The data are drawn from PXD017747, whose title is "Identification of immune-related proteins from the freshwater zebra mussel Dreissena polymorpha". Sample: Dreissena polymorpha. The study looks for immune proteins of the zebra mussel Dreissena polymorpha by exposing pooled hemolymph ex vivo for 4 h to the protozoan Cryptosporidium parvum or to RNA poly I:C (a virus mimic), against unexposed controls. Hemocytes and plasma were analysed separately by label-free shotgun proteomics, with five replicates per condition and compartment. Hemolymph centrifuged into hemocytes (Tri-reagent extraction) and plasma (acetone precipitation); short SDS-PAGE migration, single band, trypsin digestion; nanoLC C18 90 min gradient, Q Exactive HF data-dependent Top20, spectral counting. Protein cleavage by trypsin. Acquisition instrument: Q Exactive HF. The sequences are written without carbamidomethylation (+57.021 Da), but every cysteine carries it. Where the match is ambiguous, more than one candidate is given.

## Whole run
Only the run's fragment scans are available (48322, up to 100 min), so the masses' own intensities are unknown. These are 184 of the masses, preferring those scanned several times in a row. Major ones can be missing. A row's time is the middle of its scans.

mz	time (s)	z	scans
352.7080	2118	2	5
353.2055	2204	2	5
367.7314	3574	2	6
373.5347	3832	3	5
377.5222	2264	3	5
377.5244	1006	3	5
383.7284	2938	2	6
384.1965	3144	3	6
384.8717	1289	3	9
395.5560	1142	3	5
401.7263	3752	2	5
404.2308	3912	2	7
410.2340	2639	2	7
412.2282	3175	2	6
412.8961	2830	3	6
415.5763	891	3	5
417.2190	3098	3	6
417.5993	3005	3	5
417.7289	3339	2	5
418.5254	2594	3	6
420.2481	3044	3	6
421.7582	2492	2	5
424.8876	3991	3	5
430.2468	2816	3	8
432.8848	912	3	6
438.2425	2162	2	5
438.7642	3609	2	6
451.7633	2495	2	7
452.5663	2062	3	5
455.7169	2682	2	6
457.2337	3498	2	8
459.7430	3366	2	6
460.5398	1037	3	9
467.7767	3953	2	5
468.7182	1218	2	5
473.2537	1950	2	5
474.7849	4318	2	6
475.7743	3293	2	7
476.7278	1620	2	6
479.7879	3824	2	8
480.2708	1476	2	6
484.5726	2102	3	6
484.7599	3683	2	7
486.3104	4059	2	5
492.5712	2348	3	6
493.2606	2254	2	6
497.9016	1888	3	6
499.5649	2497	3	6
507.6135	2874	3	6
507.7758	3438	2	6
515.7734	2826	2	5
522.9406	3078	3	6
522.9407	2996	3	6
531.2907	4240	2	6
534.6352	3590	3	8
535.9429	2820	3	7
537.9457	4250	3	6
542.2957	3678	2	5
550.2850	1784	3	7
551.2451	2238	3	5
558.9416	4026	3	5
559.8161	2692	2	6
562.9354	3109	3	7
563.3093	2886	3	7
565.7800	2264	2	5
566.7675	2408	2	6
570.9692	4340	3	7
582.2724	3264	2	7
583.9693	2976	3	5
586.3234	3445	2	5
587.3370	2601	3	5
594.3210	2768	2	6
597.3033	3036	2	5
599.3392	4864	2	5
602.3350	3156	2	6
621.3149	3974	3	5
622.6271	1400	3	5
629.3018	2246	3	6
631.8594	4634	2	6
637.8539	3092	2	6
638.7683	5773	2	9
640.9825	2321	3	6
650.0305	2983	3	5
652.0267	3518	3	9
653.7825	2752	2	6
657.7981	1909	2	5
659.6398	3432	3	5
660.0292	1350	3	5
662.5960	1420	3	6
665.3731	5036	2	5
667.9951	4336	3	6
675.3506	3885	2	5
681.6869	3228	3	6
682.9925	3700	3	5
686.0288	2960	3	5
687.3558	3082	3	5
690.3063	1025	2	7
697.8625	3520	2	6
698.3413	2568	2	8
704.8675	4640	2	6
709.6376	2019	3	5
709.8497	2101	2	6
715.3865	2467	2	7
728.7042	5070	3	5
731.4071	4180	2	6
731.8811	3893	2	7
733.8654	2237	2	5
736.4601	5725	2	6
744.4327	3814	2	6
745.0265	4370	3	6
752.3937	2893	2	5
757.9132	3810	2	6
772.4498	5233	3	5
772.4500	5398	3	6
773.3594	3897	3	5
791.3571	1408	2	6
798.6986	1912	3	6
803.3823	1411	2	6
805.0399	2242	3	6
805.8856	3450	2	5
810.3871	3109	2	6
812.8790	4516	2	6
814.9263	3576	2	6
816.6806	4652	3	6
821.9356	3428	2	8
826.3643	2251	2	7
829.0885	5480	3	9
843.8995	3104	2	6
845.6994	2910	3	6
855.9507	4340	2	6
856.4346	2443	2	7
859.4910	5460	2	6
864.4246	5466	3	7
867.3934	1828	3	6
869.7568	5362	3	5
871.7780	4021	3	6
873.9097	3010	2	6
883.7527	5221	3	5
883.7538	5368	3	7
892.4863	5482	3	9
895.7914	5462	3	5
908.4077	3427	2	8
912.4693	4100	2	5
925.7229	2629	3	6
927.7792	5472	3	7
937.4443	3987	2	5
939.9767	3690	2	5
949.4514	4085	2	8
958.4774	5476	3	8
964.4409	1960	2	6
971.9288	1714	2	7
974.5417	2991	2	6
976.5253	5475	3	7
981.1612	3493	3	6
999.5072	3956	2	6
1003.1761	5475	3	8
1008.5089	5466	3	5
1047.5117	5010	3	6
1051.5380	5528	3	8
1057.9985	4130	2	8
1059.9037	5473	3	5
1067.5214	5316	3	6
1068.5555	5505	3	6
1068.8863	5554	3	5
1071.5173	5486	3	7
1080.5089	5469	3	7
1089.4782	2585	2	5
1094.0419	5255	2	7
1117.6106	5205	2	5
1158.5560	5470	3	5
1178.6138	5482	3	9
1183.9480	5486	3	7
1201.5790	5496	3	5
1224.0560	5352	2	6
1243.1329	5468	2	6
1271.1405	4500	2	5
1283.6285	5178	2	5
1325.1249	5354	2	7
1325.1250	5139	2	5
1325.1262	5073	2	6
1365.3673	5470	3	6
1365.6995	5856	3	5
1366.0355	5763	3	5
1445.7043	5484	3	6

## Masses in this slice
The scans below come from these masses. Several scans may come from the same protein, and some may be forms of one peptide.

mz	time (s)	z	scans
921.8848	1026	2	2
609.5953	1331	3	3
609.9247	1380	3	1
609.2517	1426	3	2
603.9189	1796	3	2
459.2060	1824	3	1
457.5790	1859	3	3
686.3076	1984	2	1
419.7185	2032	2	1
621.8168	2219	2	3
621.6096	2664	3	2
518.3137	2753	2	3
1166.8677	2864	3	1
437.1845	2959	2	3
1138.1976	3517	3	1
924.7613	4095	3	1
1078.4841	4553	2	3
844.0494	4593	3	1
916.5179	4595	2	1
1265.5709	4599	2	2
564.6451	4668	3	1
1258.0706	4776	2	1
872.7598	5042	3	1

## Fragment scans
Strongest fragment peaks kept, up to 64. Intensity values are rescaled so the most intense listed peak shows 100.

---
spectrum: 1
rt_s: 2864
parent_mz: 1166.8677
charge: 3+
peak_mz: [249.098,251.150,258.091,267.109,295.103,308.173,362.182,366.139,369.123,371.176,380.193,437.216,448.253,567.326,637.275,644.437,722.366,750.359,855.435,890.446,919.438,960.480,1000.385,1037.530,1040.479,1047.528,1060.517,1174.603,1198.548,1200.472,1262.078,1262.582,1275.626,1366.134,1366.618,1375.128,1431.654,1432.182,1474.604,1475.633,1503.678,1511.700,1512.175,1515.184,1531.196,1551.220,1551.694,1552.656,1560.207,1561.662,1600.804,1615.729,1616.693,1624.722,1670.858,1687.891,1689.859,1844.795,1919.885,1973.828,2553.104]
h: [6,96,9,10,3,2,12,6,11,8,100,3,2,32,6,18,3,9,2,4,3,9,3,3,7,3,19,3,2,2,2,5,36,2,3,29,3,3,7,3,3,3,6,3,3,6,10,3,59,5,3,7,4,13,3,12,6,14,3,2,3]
Interpretation: unknown

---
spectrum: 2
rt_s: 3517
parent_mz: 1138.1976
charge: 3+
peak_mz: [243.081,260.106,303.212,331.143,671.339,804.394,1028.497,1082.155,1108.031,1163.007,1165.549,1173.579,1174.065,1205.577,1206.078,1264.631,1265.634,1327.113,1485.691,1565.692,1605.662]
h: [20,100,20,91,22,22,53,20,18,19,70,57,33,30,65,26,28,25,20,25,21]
Interpretation: MQALGMQGGQPVSQN(+0.98)LM(+15.99)CSIVHSHMSQSPVR (confidence 55%); alternatively MQALGMQGGQPVSQ(+0.98)NLM(+15.99)CSIVHSHMSQSPVR (confidence 15%); alternatively MQALGMQGGQ(+0.98)PVSQNLM(+15.99)CSIVHSHMSQSPVR (confidence 15%)
Source protein: Reelin (DPMN_004902, A0A9D4RW06)
Labelled peaks for the leading candidate:
b2	260.106
b3	331.143
y10	1165.549
y21++	1206.078
y9	1028.497
y21-CH4SO++	1174.065
y11 isotope	1265.634
y11	1264.631
y24++	1327.113
y7	804.394
b2-NH3	243.081

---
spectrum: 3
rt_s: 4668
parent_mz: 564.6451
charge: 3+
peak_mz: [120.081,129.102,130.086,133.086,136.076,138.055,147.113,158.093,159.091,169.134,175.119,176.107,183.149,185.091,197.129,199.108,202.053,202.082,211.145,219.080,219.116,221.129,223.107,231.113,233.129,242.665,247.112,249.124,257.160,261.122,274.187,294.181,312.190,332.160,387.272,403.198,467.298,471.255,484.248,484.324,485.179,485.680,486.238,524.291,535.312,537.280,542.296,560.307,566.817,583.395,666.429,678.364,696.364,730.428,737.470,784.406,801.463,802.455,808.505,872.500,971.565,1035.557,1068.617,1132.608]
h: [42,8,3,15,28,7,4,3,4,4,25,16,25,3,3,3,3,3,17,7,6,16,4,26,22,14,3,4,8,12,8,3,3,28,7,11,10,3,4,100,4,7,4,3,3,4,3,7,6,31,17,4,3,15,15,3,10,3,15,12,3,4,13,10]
Interpretation: no peptide assigned

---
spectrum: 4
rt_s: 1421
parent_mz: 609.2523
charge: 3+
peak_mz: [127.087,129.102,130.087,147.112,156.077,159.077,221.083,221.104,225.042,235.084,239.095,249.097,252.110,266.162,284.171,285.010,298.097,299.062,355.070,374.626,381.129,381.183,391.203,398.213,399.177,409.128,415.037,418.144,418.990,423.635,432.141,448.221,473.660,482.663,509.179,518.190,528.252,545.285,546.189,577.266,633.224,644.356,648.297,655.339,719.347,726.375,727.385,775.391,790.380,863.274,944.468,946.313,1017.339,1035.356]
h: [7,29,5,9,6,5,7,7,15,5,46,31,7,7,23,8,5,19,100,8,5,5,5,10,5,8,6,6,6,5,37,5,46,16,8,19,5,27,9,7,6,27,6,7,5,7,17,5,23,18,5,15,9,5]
Interpretation: (-17.03)-QHCHSDDTAM(+15.99)VFNHK (confidence 99%)
Source protein: Reelin (DPMN_004902, A0A9D4RW06)
Labelled peaks:
b8-H2O++	473.660
b7++	432.141
b2	249.097
y1-H2O	129.102
y5	644.356
y4	545.285
y2	284.171
b9++	518.190
b7	863.274
y6-CH4SO	727.385
b8++	482.663
b8-H2O	946.313
y3	398.213
b4	546.189
b9-H2O	1017.339
y1	147.112
b6++	374.626
b3	409.128
b9-H2O++	509.179
int(NH)	252.110
a2	221.104
y2-H2O	266.162
b5	633.224
b9	1035.356
int(FNH)	399.177
y4-NH3	528.252
a3	381.129
int(HC)	298.097
y3-NH3	381.183
y1-NH3	130.087

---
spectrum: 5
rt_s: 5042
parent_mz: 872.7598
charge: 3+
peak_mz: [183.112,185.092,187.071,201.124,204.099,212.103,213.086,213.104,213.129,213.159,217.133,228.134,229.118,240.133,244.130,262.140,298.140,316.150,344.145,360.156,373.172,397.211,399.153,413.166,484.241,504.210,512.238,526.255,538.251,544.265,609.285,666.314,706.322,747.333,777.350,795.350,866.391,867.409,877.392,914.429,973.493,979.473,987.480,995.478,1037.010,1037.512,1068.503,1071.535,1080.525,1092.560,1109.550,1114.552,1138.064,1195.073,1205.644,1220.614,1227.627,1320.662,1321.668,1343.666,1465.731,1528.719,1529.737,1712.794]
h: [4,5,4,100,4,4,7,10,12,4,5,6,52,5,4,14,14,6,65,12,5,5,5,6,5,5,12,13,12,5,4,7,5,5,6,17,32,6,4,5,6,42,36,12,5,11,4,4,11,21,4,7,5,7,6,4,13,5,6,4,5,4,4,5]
Interpretation: DLDLSVPDYQKDIILAEQFEDK + a sodium ion in place of a proton (+21.982 Da) (site open) (confidence 90%)
Source protein: Reelin (DPMN_004902, A0A9D4RW06)
Labelled peaks:
a2	201.124
b3	344.145
b2	229.118
y8	979.473
y16++	987.480
y7	866.391
y9	1092.560
y6	795.350
y2	262.140
b5-H2O	526.255
y4	538.251
y18++	1080.525
y17++ isotope	1037.512
y5	666.314
a3	316.150
y10	1205.644
y6-H2O	777.350
y11 isotope	1321.668
y3-H2O	373.172
y17++	1037.010
y11	1320.662
b12++	706.322
b5	544.265
y2-H2O	244.130
b8	877.392

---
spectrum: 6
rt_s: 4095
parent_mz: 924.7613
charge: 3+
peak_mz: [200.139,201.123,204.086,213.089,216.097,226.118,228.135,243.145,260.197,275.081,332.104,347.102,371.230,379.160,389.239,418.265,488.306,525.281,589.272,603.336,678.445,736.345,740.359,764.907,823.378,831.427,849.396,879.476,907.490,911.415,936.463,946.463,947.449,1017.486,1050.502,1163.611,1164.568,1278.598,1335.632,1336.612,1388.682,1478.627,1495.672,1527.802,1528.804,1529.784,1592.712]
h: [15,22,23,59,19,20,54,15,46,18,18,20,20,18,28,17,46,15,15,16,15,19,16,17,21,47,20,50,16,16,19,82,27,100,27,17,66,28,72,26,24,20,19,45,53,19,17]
Interpretation: NKM(+15.99)AQFSLNLNCGNFADNNDVELK (confidence 99%)
Source protein: Reelin (DPMN_004902, A0A9D4RW06)
Labelled peaks:
y9	1017.486
y8	946.463
y12	1335.632
y10	1164.568
int(LN)	228.135
y7	831.427
y4	488.306
y2	260.197
y3	389.239
y11	1278.598
b9	1050.502
int(SL)	201.123
b7	823.378
y3-H2O	371.230
b2-NH3	226.118
y13-NH3	1478.627
b6	736.345
y13	1495.672
b8	936.463
int(NCG)	332.104
int(NC)	275.081
y5	603.336
b5	589.272
int(LN-CO)	200.139
b2	243.145
b5-CH4SO	525.281

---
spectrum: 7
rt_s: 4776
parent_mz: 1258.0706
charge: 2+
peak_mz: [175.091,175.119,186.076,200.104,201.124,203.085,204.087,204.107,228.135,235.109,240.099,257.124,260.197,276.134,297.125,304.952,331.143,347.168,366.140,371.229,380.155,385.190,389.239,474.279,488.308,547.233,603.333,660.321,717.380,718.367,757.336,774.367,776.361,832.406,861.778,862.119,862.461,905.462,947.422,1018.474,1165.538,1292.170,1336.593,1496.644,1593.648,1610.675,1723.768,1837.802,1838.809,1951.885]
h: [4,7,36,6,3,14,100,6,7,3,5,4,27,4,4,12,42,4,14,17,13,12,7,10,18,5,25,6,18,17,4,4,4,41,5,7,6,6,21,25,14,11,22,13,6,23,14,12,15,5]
Relative to scan 6, the neutral mass is about 257.14 Da lighter. Shared peaks include scan 6's y2, y3, y4 and y5.
Interpretation: MAQFSLNLNCGNFADN(+0.98)NDVELK (confidence 55%); alternatively MAQFSLNLNCGNFADNN(+0.98)DVELK (confidence 40%)
The site of the modification is ambiguous.
Source protein: Reelin (DPMN_004902, A0A9D4RW06)
Labelled peaks for the leading candidate:
b3	331.143
y7	832.406
y2	260.197
y5	603.333
y9	1018.474
y14	1610.675
y12	1336.593
y8	947.422
y6	717.380
y4	488.308
y3-H2O	371.229
y16 isotope	1838.809
b2	203.085
y10	1165.538
y15	1723.768
y13	1496.644
y16	1837.802
y3	389.239
int(LN)	228.135
y14-NH3	1593.648
b6-H2O	660.321
int(AQ)	200.104
b8	905.462
b5-H2O	547.233
a2	175.091
b7-H2O	774.367
int(QF)	276.134
int(SL)	201.124
int(FS)	235.109

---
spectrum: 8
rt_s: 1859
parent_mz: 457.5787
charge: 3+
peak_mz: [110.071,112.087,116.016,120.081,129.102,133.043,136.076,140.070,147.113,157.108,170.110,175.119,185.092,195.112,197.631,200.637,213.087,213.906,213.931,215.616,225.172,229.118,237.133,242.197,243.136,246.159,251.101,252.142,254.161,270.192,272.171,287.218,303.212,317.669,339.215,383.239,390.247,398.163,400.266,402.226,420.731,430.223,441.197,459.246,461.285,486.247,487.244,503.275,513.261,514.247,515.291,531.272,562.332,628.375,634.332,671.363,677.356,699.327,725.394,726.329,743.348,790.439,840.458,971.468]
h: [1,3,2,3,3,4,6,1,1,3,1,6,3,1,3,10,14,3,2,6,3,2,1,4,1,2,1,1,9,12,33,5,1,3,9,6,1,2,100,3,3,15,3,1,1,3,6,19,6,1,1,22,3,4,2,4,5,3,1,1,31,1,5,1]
Interpretation: RICTPDIDPRK (confidence 99%)
Source protein: Reelin (DPMN_004902, A0A9D4RW06)
Labelled peaks:
y3	400.266
b6	743.348
b4	531.272
a4	503.275
b3	430.223
int(PD)	213.087
b2	270.192
y3++	200.637
int(PR)	254.161
b3++	215.616
y3-NH3	383.239
b4-H2O	513.261
y7	840.458
a2	242.197
C(cam) immonium	133.043
y5	628.375
y1-H2O	129.102
int(PDID)	441.197
int(PD-CO)	185.092
y7++	420.731
a3	402.226
R-NH3 immonium	112.087
int(DI)	229.118
y4	515.291
b8	971.468
y2	303.212
y1	147.113
b4-NH3	514.247
y6-H2O	725.394
b6-NH3	726.329
Probably co-isolated: QTADYLDTASKR/3 at m/z 456.90, with y1 175.119, y3 390.247, y4 461.285, y5 562.332, y6 677.356, y7 790.439

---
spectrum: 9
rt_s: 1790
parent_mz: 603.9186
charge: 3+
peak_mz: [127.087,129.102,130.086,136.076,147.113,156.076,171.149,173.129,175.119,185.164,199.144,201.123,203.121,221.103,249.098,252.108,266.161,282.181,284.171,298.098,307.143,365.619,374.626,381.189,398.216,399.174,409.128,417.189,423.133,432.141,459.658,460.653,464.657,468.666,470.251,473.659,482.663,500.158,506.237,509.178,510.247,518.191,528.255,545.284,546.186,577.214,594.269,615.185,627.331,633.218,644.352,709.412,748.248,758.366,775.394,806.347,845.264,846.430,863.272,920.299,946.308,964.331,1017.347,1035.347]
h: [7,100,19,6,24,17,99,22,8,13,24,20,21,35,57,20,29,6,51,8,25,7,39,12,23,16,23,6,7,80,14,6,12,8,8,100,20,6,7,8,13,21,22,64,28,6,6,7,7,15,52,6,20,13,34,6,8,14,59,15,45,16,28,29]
Relative to scan 4, the neutral mass is about 16.00 Da lighter. Shared peaks include scan 4's b8++, b9, b9++, y1, y2, y3, y4 and y5.
Interpretation: (-17.03)-QHCHSDDTAMVFNHK (confidence 99%)
Source protein: Reelin (DPMN_004902, A0A9D4RW06)
Labelled peaks:
y1-H2O	129.102
b8-H2O++	473.659
b7++	432.141
y4	545.284
b7	863.272
b2	249.098
y5	644.352
y2	284.171
b8-H2O	946.308
b6++	374.626
a2	221.103
y6	775.394
b9	1035.347
y2-H2O	266.161
b9-H2O	1017.347
b4	546.186
y1	147.113
y3	398.216
b3	409.128
y4-NH3	528.255
b9++	518.191
b8++	482.663
int(NH)	252.108
b6	748.248
y1-NH3	130.086
b8	964.331
b5	633.218
y7	846.430
y6-NH3	758.366
y3-NH3	381.189
b9-H2O++	509.178
b7-H2O	845.264
int(HC)	298.098
b7-H2O++	423.133
y5-NH3	627.331
b6-H2O++	365.619
int(CHSD)	500.158

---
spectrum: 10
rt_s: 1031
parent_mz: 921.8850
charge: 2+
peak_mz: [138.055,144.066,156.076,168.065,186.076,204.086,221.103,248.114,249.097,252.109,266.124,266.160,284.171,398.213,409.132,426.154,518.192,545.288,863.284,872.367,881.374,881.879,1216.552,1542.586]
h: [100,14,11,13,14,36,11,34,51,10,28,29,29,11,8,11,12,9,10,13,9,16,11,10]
Relative to scan 4, the neutral mass is about 17.02 Da heavier. Recurring here: scan 4's y2 and y3. Moved by the same mass: that scan's b2 to 266.124, b3 to 426.154.
Interpretation: QHCHSDDTAM(+15.99)VFNHK (confidence 90%)
Source protein: Reelin (DPMN_004902, A0A9D4RW06)
Labelled peaks:
b2-NH3	249.097
b2-H2O	248.114
y2-H2O	266.160
y2	284.171
b2	266.124
b3	426.154
y11-CH4SO	1216.552
y3	398.213
int(NH)	252.109
b3-NH3	409.132

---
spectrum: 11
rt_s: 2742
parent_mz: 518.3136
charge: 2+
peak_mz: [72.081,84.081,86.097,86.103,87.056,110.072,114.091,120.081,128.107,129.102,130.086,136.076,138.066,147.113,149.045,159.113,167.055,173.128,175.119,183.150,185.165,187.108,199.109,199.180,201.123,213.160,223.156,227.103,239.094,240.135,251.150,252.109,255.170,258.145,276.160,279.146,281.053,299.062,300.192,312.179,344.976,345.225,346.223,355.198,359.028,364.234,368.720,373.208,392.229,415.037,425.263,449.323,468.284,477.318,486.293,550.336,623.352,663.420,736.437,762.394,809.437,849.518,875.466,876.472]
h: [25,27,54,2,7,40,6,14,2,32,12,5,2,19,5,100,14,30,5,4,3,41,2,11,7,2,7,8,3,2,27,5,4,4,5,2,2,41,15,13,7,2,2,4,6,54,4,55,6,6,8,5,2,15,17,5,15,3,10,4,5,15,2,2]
Interpretation: SVLIHLPEK (confidence 99%)
Source protein: Reelin (DPMN_004902, A0A9D4RW06)
Labelled peaks:
a2	159.113
y3	373.208
L/I immonium	86.097
int(LIH)	364.234
b2	187.108
H immonium	110.072
y1-H2O	129.102
int(IH)	251.150
K-NH3 immonium	84.081
V immonium	72.081
y1	147.113
y4	486.293
y5	623.352
y7	849.518
int(LIHL)	477.318
b3	300.192
y5++	312.179
y1-NH3	130.086
y6	736.437
int(PE)	227.103
y7++	425.263
int(IH-CO)	223.156
b5	550.336
y2-H2O	258.145
y3-H2O	355.198
y6++	368.720
int(VL-CO)	185.165
b6	663.420
int(PE-CO)	199.109
int(VL)	213.160
y4-H2O	468.284

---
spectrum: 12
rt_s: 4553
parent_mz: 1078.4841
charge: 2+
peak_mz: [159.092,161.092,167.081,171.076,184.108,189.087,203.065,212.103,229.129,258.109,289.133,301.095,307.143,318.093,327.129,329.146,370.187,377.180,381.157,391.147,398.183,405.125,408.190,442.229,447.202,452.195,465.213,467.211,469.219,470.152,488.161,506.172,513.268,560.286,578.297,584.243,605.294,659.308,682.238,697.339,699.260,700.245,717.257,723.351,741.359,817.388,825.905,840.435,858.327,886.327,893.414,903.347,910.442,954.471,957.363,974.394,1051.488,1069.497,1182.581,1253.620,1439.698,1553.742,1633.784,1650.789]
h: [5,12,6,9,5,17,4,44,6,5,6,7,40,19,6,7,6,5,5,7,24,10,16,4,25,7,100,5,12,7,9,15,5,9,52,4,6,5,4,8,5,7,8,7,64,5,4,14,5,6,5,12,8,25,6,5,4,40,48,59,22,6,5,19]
Interpretation: TSSDDPNWALDNVYIGTCK (confidence 99%)
Source protein: Reelin (DPMN_004902, A0A9D4RW06)
Labelled peaks:
y4	465.213
y6	741.359
y11	1253.620
y5	578.297
y10	1182.581
int(PN)	212.103
y9	1069.497
y2	307.143
y4-H2O	447.202
y8	954.471
int(PNW)	398.183
y12	1439.698
y14	1650.789
int(SDD)	318.093
b2	189.087
y3	408.190
b5	506.172
y7	840.435
a2	161.092
int(PNWA)	469.219
b8	903.347
int(SSDD)	405.125
b5-H2O	488.161
b2-H2O	171.076
y5-H2O	560.286
y6-H2O	723.351
b7-NH3	700.245
b4	391.147
int(DNV)	329.146
b9-NH3	957.363
y2-H2O	289.133
y13	1553.742
b8-NH3	886.327
int(DPN)	327.129
int(PN-CO)	184.108
W immonium	159.092
b3-H2O	258.109
b7-H2O	699.260
int(NVY)	377.180
y14-NH3++	817.388
int(SD)	203.065
y9-H2O	1051.488
int(LDNV)	442.229
y14++	825.905

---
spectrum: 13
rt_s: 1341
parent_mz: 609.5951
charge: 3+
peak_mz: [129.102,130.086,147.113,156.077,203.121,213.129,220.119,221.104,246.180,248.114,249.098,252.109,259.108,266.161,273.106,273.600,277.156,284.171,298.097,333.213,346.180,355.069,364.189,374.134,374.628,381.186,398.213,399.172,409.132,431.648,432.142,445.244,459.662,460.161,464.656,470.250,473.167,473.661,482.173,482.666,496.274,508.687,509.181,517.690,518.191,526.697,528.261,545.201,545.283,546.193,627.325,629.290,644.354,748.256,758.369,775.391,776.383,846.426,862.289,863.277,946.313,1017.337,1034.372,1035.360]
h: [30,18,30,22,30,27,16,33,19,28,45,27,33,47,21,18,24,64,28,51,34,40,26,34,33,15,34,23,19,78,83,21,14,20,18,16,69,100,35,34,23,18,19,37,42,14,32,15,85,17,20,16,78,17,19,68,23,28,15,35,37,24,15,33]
Against scan 9, the neutral mass is about 17.03 Da heavier. The peaks in common include scan 9's y1, y2, y3, y4, y5, y6 and y7. Shifted by that mass, divided by the ion's charge: scan 9's b9++ to 526.697.
Interpretation: QHCHSDDTAMVFNHK (confidence 99%)
Source protein: Reelin (DPMN_004902, A0A9D4RW06)
Labelled peaks:
y4	545.283
b7-NH3++	432.142
b7-H2O++	431.648
y5	644.354
y6	775.391
y2	284.171
y2-H2O	266.161
b2-NH3	249.098
b9-H2O++ isotope	518.191
b9-H2O++	517.690
b8-H2O++	482.173
b7-NH3	863.277
y3	398.213
b8-NH3++	482.666
b6-H2O++	374.134
b9-NH3	1035.360
b6-NH3++	374.628
y4-NH3	528.261
y1	147.113
y1-H2O	129.102
b2-H2O	248.114
y7	846.426
int(HC)	298.097
int(NH)	252.109
b4-H2O++	273.106
y5-NH3	627.325
y6-NH3	758.369
b3-NH3	409.132
y1-NH3	130.086
b4-NH3++	273.600
b4-NH3	546.193
b4-H2O	545.201
b9-H2O	1034.372
y3-NH3	381.186
b7-H2O	862.289
b9++	526.697

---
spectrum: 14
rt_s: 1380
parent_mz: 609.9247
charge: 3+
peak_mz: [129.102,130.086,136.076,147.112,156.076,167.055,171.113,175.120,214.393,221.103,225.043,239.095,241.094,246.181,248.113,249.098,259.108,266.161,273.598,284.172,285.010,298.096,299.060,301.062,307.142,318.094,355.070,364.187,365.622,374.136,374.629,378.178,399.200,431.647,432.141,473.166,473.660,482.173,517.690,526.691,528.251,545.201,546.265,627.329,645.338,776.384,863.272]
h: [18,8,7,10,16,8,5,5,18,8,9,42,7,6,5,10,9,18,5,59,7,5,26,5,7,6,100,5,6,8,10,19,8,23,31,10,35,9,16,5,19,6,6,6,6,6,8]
Compared with scan 13, the neutral mass is about 0.99 Da heavier. Recurring here: that scan's b9++, y1 and y2. Shifted by that mass: that scan's y3 to 399.200, y4 to 546.265, y5 to 645.338, y6 to 776.384.
Interpretation: QHCHSDDTAMVFN(+0.98)HK (confidence 90%)
Source protein: Reelin (DPMN_004902, A0A9D4RW06)
Labelled peaks:
y2	284.172
b7-NH3++	432.141
b7-H2O++	431.647
y1-H2O	129.102
y2-H2O	266.161
b9-H2O++	517.690
b2-NH3	249.098
b6-NH3++	374.629
y1	147.112
b8-H2O++	482.173
b6-H2O++	374.136
b7-NH3	863.272
y3	399.200
y1-NH3	130.086
y6	776.384
y4	546.265
int(SDD)	318.094
b4-H2O	545.201
y5	645.338
b9++	526.691
b4-NH3++	273.598
b2-H2O	248.113

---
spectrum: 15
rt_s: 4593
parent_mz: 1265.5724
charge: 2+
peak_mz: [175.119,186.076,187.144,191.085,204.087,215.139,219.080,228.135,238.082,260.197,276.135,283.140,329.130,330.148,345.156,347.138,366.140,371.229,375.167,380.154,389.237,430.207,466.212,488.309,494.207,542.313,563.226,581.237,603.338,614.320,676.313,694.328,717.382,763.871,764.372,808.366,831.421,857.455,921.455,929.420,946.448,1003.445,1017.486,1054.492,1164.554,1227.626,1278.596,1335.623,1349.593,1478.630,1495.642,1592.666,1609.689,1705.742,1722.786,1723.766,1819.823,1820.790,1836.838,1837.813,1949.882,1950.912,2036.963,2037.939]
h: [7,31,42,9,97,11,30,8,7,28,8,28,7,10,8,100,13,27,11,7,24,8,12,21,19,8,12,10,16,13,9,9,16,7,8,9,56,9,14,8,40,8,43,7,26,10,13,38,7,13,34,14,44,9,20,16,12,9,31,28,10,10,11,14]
Against scan 6, this peptide measures about 242.13 Da lighter. Recurring here: scan 6's y5, y7, y8, y9, y10, y11, y12 and y13. Moved by the same mass: that scan's b5 to 347.138 (b3 here), b6 to 494.207 (b4 here), b7 to 581.237 (b5 here), b8 to 694.328 (b6 here), b9 to 808.366 (b7 here).
Interpretation: M(+15.99)AQFSLNLNCGNFADNNDVELK (confidence 99%)
Source protein: Reelin (DPMN_004902, A0A9D4RW06)
Labelled peaks:
b3	347.138
y7	831.421
y14	1609.689
y9	1017.486
y8	946.448
y12	1335.623
y13	1495.642
y16	1836.838
b2	219.080
b3-CH4SO	283.140
y2	260.197
y3-H2O	371.229
y10	1164.554
y3	389.237
y4	488.309
y15	1722.786
b4	494.207
y6	717.382
y5	603.338
y14-NH3	1592.666
b8	921.455
y11	1278.596
y13-NH3	1478.630
y16-NH3	1819.823
b5-H2O	563.226
a4	466.212
y18	2036.963
b5	581.237
y17	1949.882
a2	191.085
b8-CH4SO	857.455
b7	808.366
b6-H2O	676.313
b6	694.328
y15-NH3	1705.742
b4-CH4SO	430.207
int(QF)	276.135
int(LN)	228.135
y8-NH3	929.420
b3-H2O	329.130

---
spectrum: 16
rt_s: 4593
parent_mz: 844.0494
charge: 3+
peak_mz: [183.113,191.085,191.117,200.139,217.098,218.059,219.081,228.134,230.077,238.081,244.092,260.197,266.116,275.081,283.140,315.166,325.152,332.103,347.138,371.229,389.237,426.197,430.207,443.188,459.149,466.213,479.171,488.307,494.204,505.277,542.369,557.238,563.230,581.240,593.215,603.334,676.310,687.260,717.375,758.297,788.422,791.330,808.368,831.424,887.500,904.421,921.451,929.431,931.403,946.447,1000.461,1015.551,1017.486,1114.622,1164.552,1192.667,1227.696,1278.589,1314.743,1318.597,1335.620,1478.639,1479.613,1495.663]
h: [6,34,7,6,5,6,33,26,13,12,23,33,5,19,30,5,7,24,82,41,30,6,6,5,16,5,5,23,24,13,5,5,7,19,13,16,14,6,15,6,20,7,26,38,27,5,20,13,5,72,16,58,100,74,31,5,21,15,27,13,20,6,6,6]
The same neutral mass as scan 15, at another charge and at about the same time. The peaks in common include scan 15's y6, y7, y8, y9, y10, y11, y12 and y13.
Interpretation: M(+15.99)AQFSLNLNCGNFADNNDVELK (confidence 99%)
Source protein: Reelin (DPMN_004902, A0A9D4RW06)
Labelled peaks:
y9	1017.486
b3	347.138
y8	946.447
y3-H2O	371.229
y7	831.424
a2	191.085
y2	260.197
b2	219.081
y10	1164.552
b3-CH4SO	283.140
y3	389.237
b7	808.368
int(LN)	228.134
b4	494.204
int(NCG)	332.103
y4	488.307
b8	921.451
y12	1335.620
b5	581.240
int(NC)	275.081
y9-NH3	1000.461
y5	603.334
int(DNND)	459.149
y11	1278.589
y6	717.375
b6-H2O	676.310
y12-NH3	1318.597
y8-NH3	929.431
int(DN)	230.077
b5-H2O	563.230
b7-NH3	791.330
y13-NH3	1478.639
int(LN-CO)	200.139
int(CG)	218.059
y13	1495.663
b4-CH4SO	430.207
int(CGNF)	479.171
b8-NH3	904.421
a4	466.213
int(NNDV)	443.188
int(SLN)	315.166

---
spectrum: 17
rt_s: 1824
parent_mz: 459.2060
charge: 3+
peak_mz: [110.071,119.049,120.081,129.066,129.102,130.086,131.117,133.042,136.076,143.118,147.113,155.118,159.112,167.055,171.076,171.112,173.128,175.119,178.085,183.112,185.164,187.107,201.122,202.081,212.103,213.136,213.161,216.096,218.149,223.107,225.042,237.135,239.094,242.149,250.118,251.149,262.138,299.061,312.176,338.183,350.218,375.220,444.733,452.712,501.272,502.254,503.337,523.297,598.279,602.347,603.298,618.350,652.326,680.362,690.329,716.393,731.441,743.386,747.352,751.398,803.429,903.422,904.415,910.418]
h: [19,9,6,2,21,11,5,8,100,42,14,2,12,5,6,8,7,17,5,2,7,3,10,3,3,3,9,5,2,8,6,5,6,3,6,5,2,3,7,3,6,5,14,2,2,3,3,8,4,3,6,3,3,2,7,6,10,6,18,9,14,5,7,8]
Interpretation: YSTNYGSTW(+3.99)HR (confidence 75%)
Source protein: Reelin (DPMN_004902, A0A9D4RW06), if the peptide is right
Labelled peaks:
Y immonium	136.076
H immonium	110.071
y6	747.352
y1	175.119
a2	223.107
y7	910.418
y5	690.329
y2	312.176
y4	603.298
y3	502.254

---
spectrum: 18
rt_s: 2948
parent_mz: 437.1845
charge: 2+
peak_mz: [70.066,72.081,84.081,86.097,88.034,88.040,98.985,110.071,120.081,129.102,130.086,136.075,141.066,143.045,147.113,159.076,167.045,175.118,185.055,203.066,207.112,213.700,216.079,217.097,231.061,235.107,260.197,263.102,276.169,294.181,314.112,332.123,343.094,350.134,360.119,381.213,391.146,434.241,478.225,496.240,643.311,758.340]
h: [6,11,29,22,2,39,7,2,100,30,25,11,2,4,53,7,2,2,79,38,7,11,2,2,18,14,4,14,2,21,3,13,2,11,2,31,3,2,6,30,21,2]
Interpretation: DDFDSFK (confidence 99%)
Source protein: Reelin (DPMN_004902, A0A9D4RW06)
Labelled peaks:
F immonium	120.081
y1	147.113
a1	88.040
a2	203.066
y3	381.213
y4	496.240
y1-H2O	129.102
K-NH3 immonium	84.081
y1-NH3	130.086
y5	643.311
y2	294.181
b2	231.061
int(SF)	235.107
int(DF)	263.102
a3	350.134
int(SF-CO)	207.112
y4-H2O	478.225
y6	758.340
int(SF-H2O)	217.097
b3-H2O	360.119
y2-H2O	276.169

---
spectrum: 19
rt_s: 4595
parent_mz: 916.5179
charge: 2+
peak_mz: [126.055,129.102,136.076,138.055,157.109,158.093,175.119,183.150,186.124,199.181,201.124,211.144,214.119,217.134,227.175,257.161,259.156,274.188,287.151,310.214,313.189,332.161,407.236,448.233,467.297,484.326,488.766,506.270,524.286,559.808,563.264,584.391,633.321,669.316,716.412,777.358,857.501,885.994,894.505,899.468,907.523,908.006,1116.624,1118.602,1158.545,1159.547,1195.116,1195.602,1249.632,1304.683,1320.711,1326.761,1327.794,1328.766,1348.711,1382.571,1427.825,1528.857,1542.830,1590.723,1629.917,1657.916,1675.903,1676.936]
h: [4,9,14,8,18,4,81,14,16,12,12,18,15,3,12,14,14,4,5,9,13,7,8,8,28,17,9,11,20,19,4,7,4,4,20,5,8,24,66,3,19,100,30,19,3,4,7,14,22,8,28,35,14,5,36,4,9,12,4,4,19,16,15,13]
Interpretation: none found

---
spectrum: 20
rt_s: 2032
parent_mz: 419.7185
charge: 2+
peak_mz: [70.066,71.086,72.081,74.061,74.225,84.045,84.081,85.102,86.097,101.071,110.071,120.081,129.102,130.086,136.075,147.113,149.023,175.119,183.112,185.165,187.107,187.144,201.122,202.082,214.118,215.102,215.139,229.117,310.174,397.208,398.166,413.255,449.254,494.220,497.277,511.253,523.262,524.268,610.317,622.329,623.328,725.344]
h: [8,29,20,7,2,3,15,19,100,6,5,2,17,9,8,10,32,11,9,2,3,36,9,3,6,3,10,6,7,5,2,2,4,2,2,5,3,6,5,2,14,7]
Interpretation: LDVNSYK (confidence 99%)
Source protein: Reelin (DPMN_004902, A0A9D4RW06)
Labelled peaks:
L/I immonium	86.097
V immonium	72.081
y1-H2O	129.102
K-NH3 immonium	84.081
y1	147.113
a2	201.122
y1-NH3	130.086
Y immonium	136.075
y6	725.344
y2	310.174
int(VN)	214.118
b2	229.117
y5	610.317
y4	511.253
y3	397.208
int(NS)	202.082
int(DV-CO)	187.107
int(DV)	215.102
y4-NH3	494.220

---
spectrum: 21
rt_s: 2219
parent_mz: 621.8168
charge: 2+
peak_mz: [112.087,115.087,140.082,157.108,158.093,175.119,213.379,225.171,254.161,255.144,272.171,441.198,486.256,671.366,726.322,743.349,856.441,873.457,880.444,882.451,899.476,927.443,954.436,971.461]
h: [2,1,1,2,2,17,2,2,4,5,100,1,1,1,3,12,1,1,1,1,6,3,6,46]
Relative to scan 8, the neutral mass is about 128.10 Da lighter. Recurring here: scan 8's b6 and b8. Shifted by that mass: that scan's y2 to 175.119 (y1 here), y3 to 272.171 (y2 here).
Interpretation: RICTPDIDPR (confidence 90%)
Source protein: Reelin (DPMN_004902, A0A9D4RW06)
Labelled peaks:
y2	272.171
b8	971.461
y1	175.119
b6	743.349
b8-NH3	954.436
y2-NH3	255.144
y2-H2O	254.161
b6-NH3	726.322
R-NH3 immonium	112.087
y1-H2O	157.108
y1-NH3	158.093
b7	856.441
int(PDID)	441.198

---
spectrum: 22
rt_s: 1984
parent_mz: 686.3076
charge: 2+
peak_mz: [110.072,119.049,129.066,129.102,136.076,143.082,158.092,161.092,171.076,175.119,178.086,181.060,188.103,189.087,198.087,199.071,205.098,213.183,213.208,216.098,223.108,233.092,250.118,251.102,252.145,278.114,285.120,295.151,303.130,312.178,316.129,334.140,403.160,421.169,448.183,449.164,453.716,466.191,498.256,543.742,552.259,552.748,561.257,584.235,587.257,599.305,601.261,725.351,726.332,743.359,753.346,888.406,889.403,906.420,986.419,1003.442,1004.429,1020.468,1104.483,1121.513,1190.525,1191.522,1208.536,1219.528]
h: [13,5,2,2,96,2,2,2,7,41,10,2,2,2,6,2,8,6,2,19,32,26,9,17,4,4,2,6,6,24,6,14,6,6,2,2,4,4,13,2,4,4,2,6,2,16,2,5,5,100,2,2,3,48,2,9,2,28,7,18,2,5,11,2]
Interpretation: YSTNYGSTWHR (confidence 99%)
Source protein: Reelin (DPMN_004902, A0A9D4RW06)
Labelled peaks:
y6	743.359
Y immonium	136.076
y7	906.420
y1	175.119
a2	223.108
y8	1020.468
b2-H2O	233.092
y2	312.178
int(TN)	216.098
y9	1121.513
b2	251.102
y4	599.305
b3-H2O	334.140
H immonium	110.072
y3	498.256
y10	1208.536
y8-NH3	1003.442
int(NY-CO)	250.118
y9-NH3	1104.483
int(ST-H2O)	171.076
int(STN)	303.130
y2-NH3	295.151
int(TN-H2O)	198.087
y10-NH3	1191.522
y6-NH3	726.332
y6-H2O	725.351
y9-NH3++	552.748
int(NY)	278.114
y7++	453.716
y9-H2O++	552.259
b4	466.191
y7-NH3	889.403
int(STN-H2O)	285.120
y7-H2O	888.406
b4-H2O	448.183
y1-NH3	158.092
int(ST)	189.087
y10-H2O	1190.525
y9++	561.257
int(ST-CO)	161.092
int(TN-CO)	188.103
b4-NH3	449.164

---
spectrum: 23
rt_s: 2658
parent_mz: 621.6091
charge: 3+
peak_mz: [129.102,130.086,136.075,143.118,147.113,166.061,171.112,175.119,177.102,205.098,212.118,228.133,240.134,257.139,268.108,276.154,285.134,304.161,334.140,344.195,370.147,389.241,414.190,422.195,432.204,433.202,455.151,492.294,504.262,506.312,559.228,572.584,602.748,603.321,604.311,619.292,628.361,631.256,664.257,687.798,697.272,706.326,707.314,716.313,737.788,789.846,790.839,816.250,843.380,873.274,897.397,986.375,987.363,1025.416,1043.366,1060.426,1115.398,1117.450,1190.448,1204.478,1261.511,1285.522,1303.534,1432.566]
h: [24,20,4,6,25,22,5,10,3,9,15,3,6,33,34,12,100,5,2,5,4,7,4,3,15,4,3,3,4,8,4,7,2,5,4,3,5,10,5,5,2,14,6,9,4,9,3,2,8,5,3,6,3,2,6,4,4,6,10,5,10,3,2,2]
Interpretation: FHFGLGSGGCHSDDIEK (confidence 99%)
Source protein: Reelin (DPMN_004902, A0A9D4RW06)
Labelled peaks:
b2	285.134
a2	257.139
y1	147.113
y1-H2O	129.102
y1-NH3	130.086
b3	432.204
y6	706.326
y2	276.154
y12++	631.256
y12	1261.511
y14++	716.313
y15++	789.846
int(FG)	205.098
y7	843.380
y3	389.241
y16+++	572.584
y10	1117.450
int(GL-CO)	143.118
y14-H2O++	707.314
y8-NH3	986.375
y13++	687.798
y11	1204.478
int(GL)	171.112
b14++	737.788
y9	1060.426
y4	504.262
y10++	559.228
b3-H2O	414.190
int(GLG)	228.133
int(HSDD)	455.151
int(FG-CO)	177.102
y5	619.292
y7++	422.195
y11++	602.748

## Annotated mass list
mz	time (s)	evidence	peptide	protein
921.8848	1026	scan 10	QHCHSDDTAM(+15.99)VFNHK	Reelin (A0A9D4RW06)
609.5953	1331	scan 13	QHCHSDDTAMVFNHK	Reelin (A0A9D4RW06)
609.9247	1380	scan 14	QHCHSDDTAMVFN(+0.98)HK	Reelin (A0A9D4RW06)
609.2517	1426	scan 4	(-17.03)-QHCHSDDTAM(+15.99)VFNHK	Reelin (A0A9D4RW06)
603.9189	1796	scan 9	(-17.03)-QHCHSDDTAMVFNHK	Reelin (A0A9D4RW06)
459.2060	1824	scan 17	YSTNYGSTW(+3.99)HR (uncertain)	Reelin (A0A9D4RW06), if the peptide is right
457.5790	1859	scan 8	RICTPDIDPRK	Reelin (A0A9D4RW06)
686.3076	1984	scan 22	YSTNYGSTWHR	Reelin (A0A9D4RW06)
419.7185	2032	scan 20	LDVNSYK	Reelin (A0A9D4RW06)
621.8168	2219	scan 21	RICTPDIDPR	Reelin (A0A9D4RW06)
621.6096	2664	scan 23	FHFGLGSGGCHSDDIEK	Reelin (A0A9D4RW06)
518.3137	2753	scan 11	SVLIHLPEK	Reelin (A0A9D4RW06)
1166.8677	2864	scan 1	unknown	-
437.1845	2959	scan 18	DDFDSFK	Reelin (A0A9D4RW06)
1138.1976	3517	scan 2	MQALGMQGGQPVSQN(+0.98)LM(+15.99)CSIVHSHMSQSPVR (uncertain)	Reelin (A0A9D4RW06)
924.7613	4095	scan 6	NKM(+15.99)AQFSLNLNCGNFADNNDVELK	Reelin (A0A9D4RW06)
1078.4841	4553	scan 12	TSSDDPNWALDNVYIGTCK	Reelin (A0A9D4RW06)
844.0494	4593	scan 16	M(+15.99)AQFSLNLNCGNFADNNDVELK	Reelin (A0A9D4RW06)
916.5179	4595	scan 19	unknown	-
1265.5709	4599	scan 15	M(+15.99)AQFSLNLNCGNFADNNDVELK	Reelin (A0A9D4RW06)
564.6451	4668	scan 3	unknown	-
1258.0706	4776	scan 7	MAQFSLNLNCGNFADN(+0.98)NDVELK (site uncertain)	Reelin (A0A9D4RW06)
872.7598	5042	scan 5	DLDLSVPDYQKDIILAEQFEDK + a sodium ion in place of a proton (+21.982 Da) (site open)	Reelin (A0A9D4RW06)

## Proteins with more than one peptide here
- Scans 2, 4, 5, 6, 7, 8, 9, 10, 11, 12, 13, 14, 15, 16, 18, 20, 21, 22 and 23: 13 peptides of Reelin (DPMN_004902, A0A9D4RW06). These scans cover residues 96-126, 191-197, 296-304, 491-505, 515-536, 571-581, 587-603, 624-630, 685-719 and 771-789 of its 1178 residues. Scan 17 may belong here too.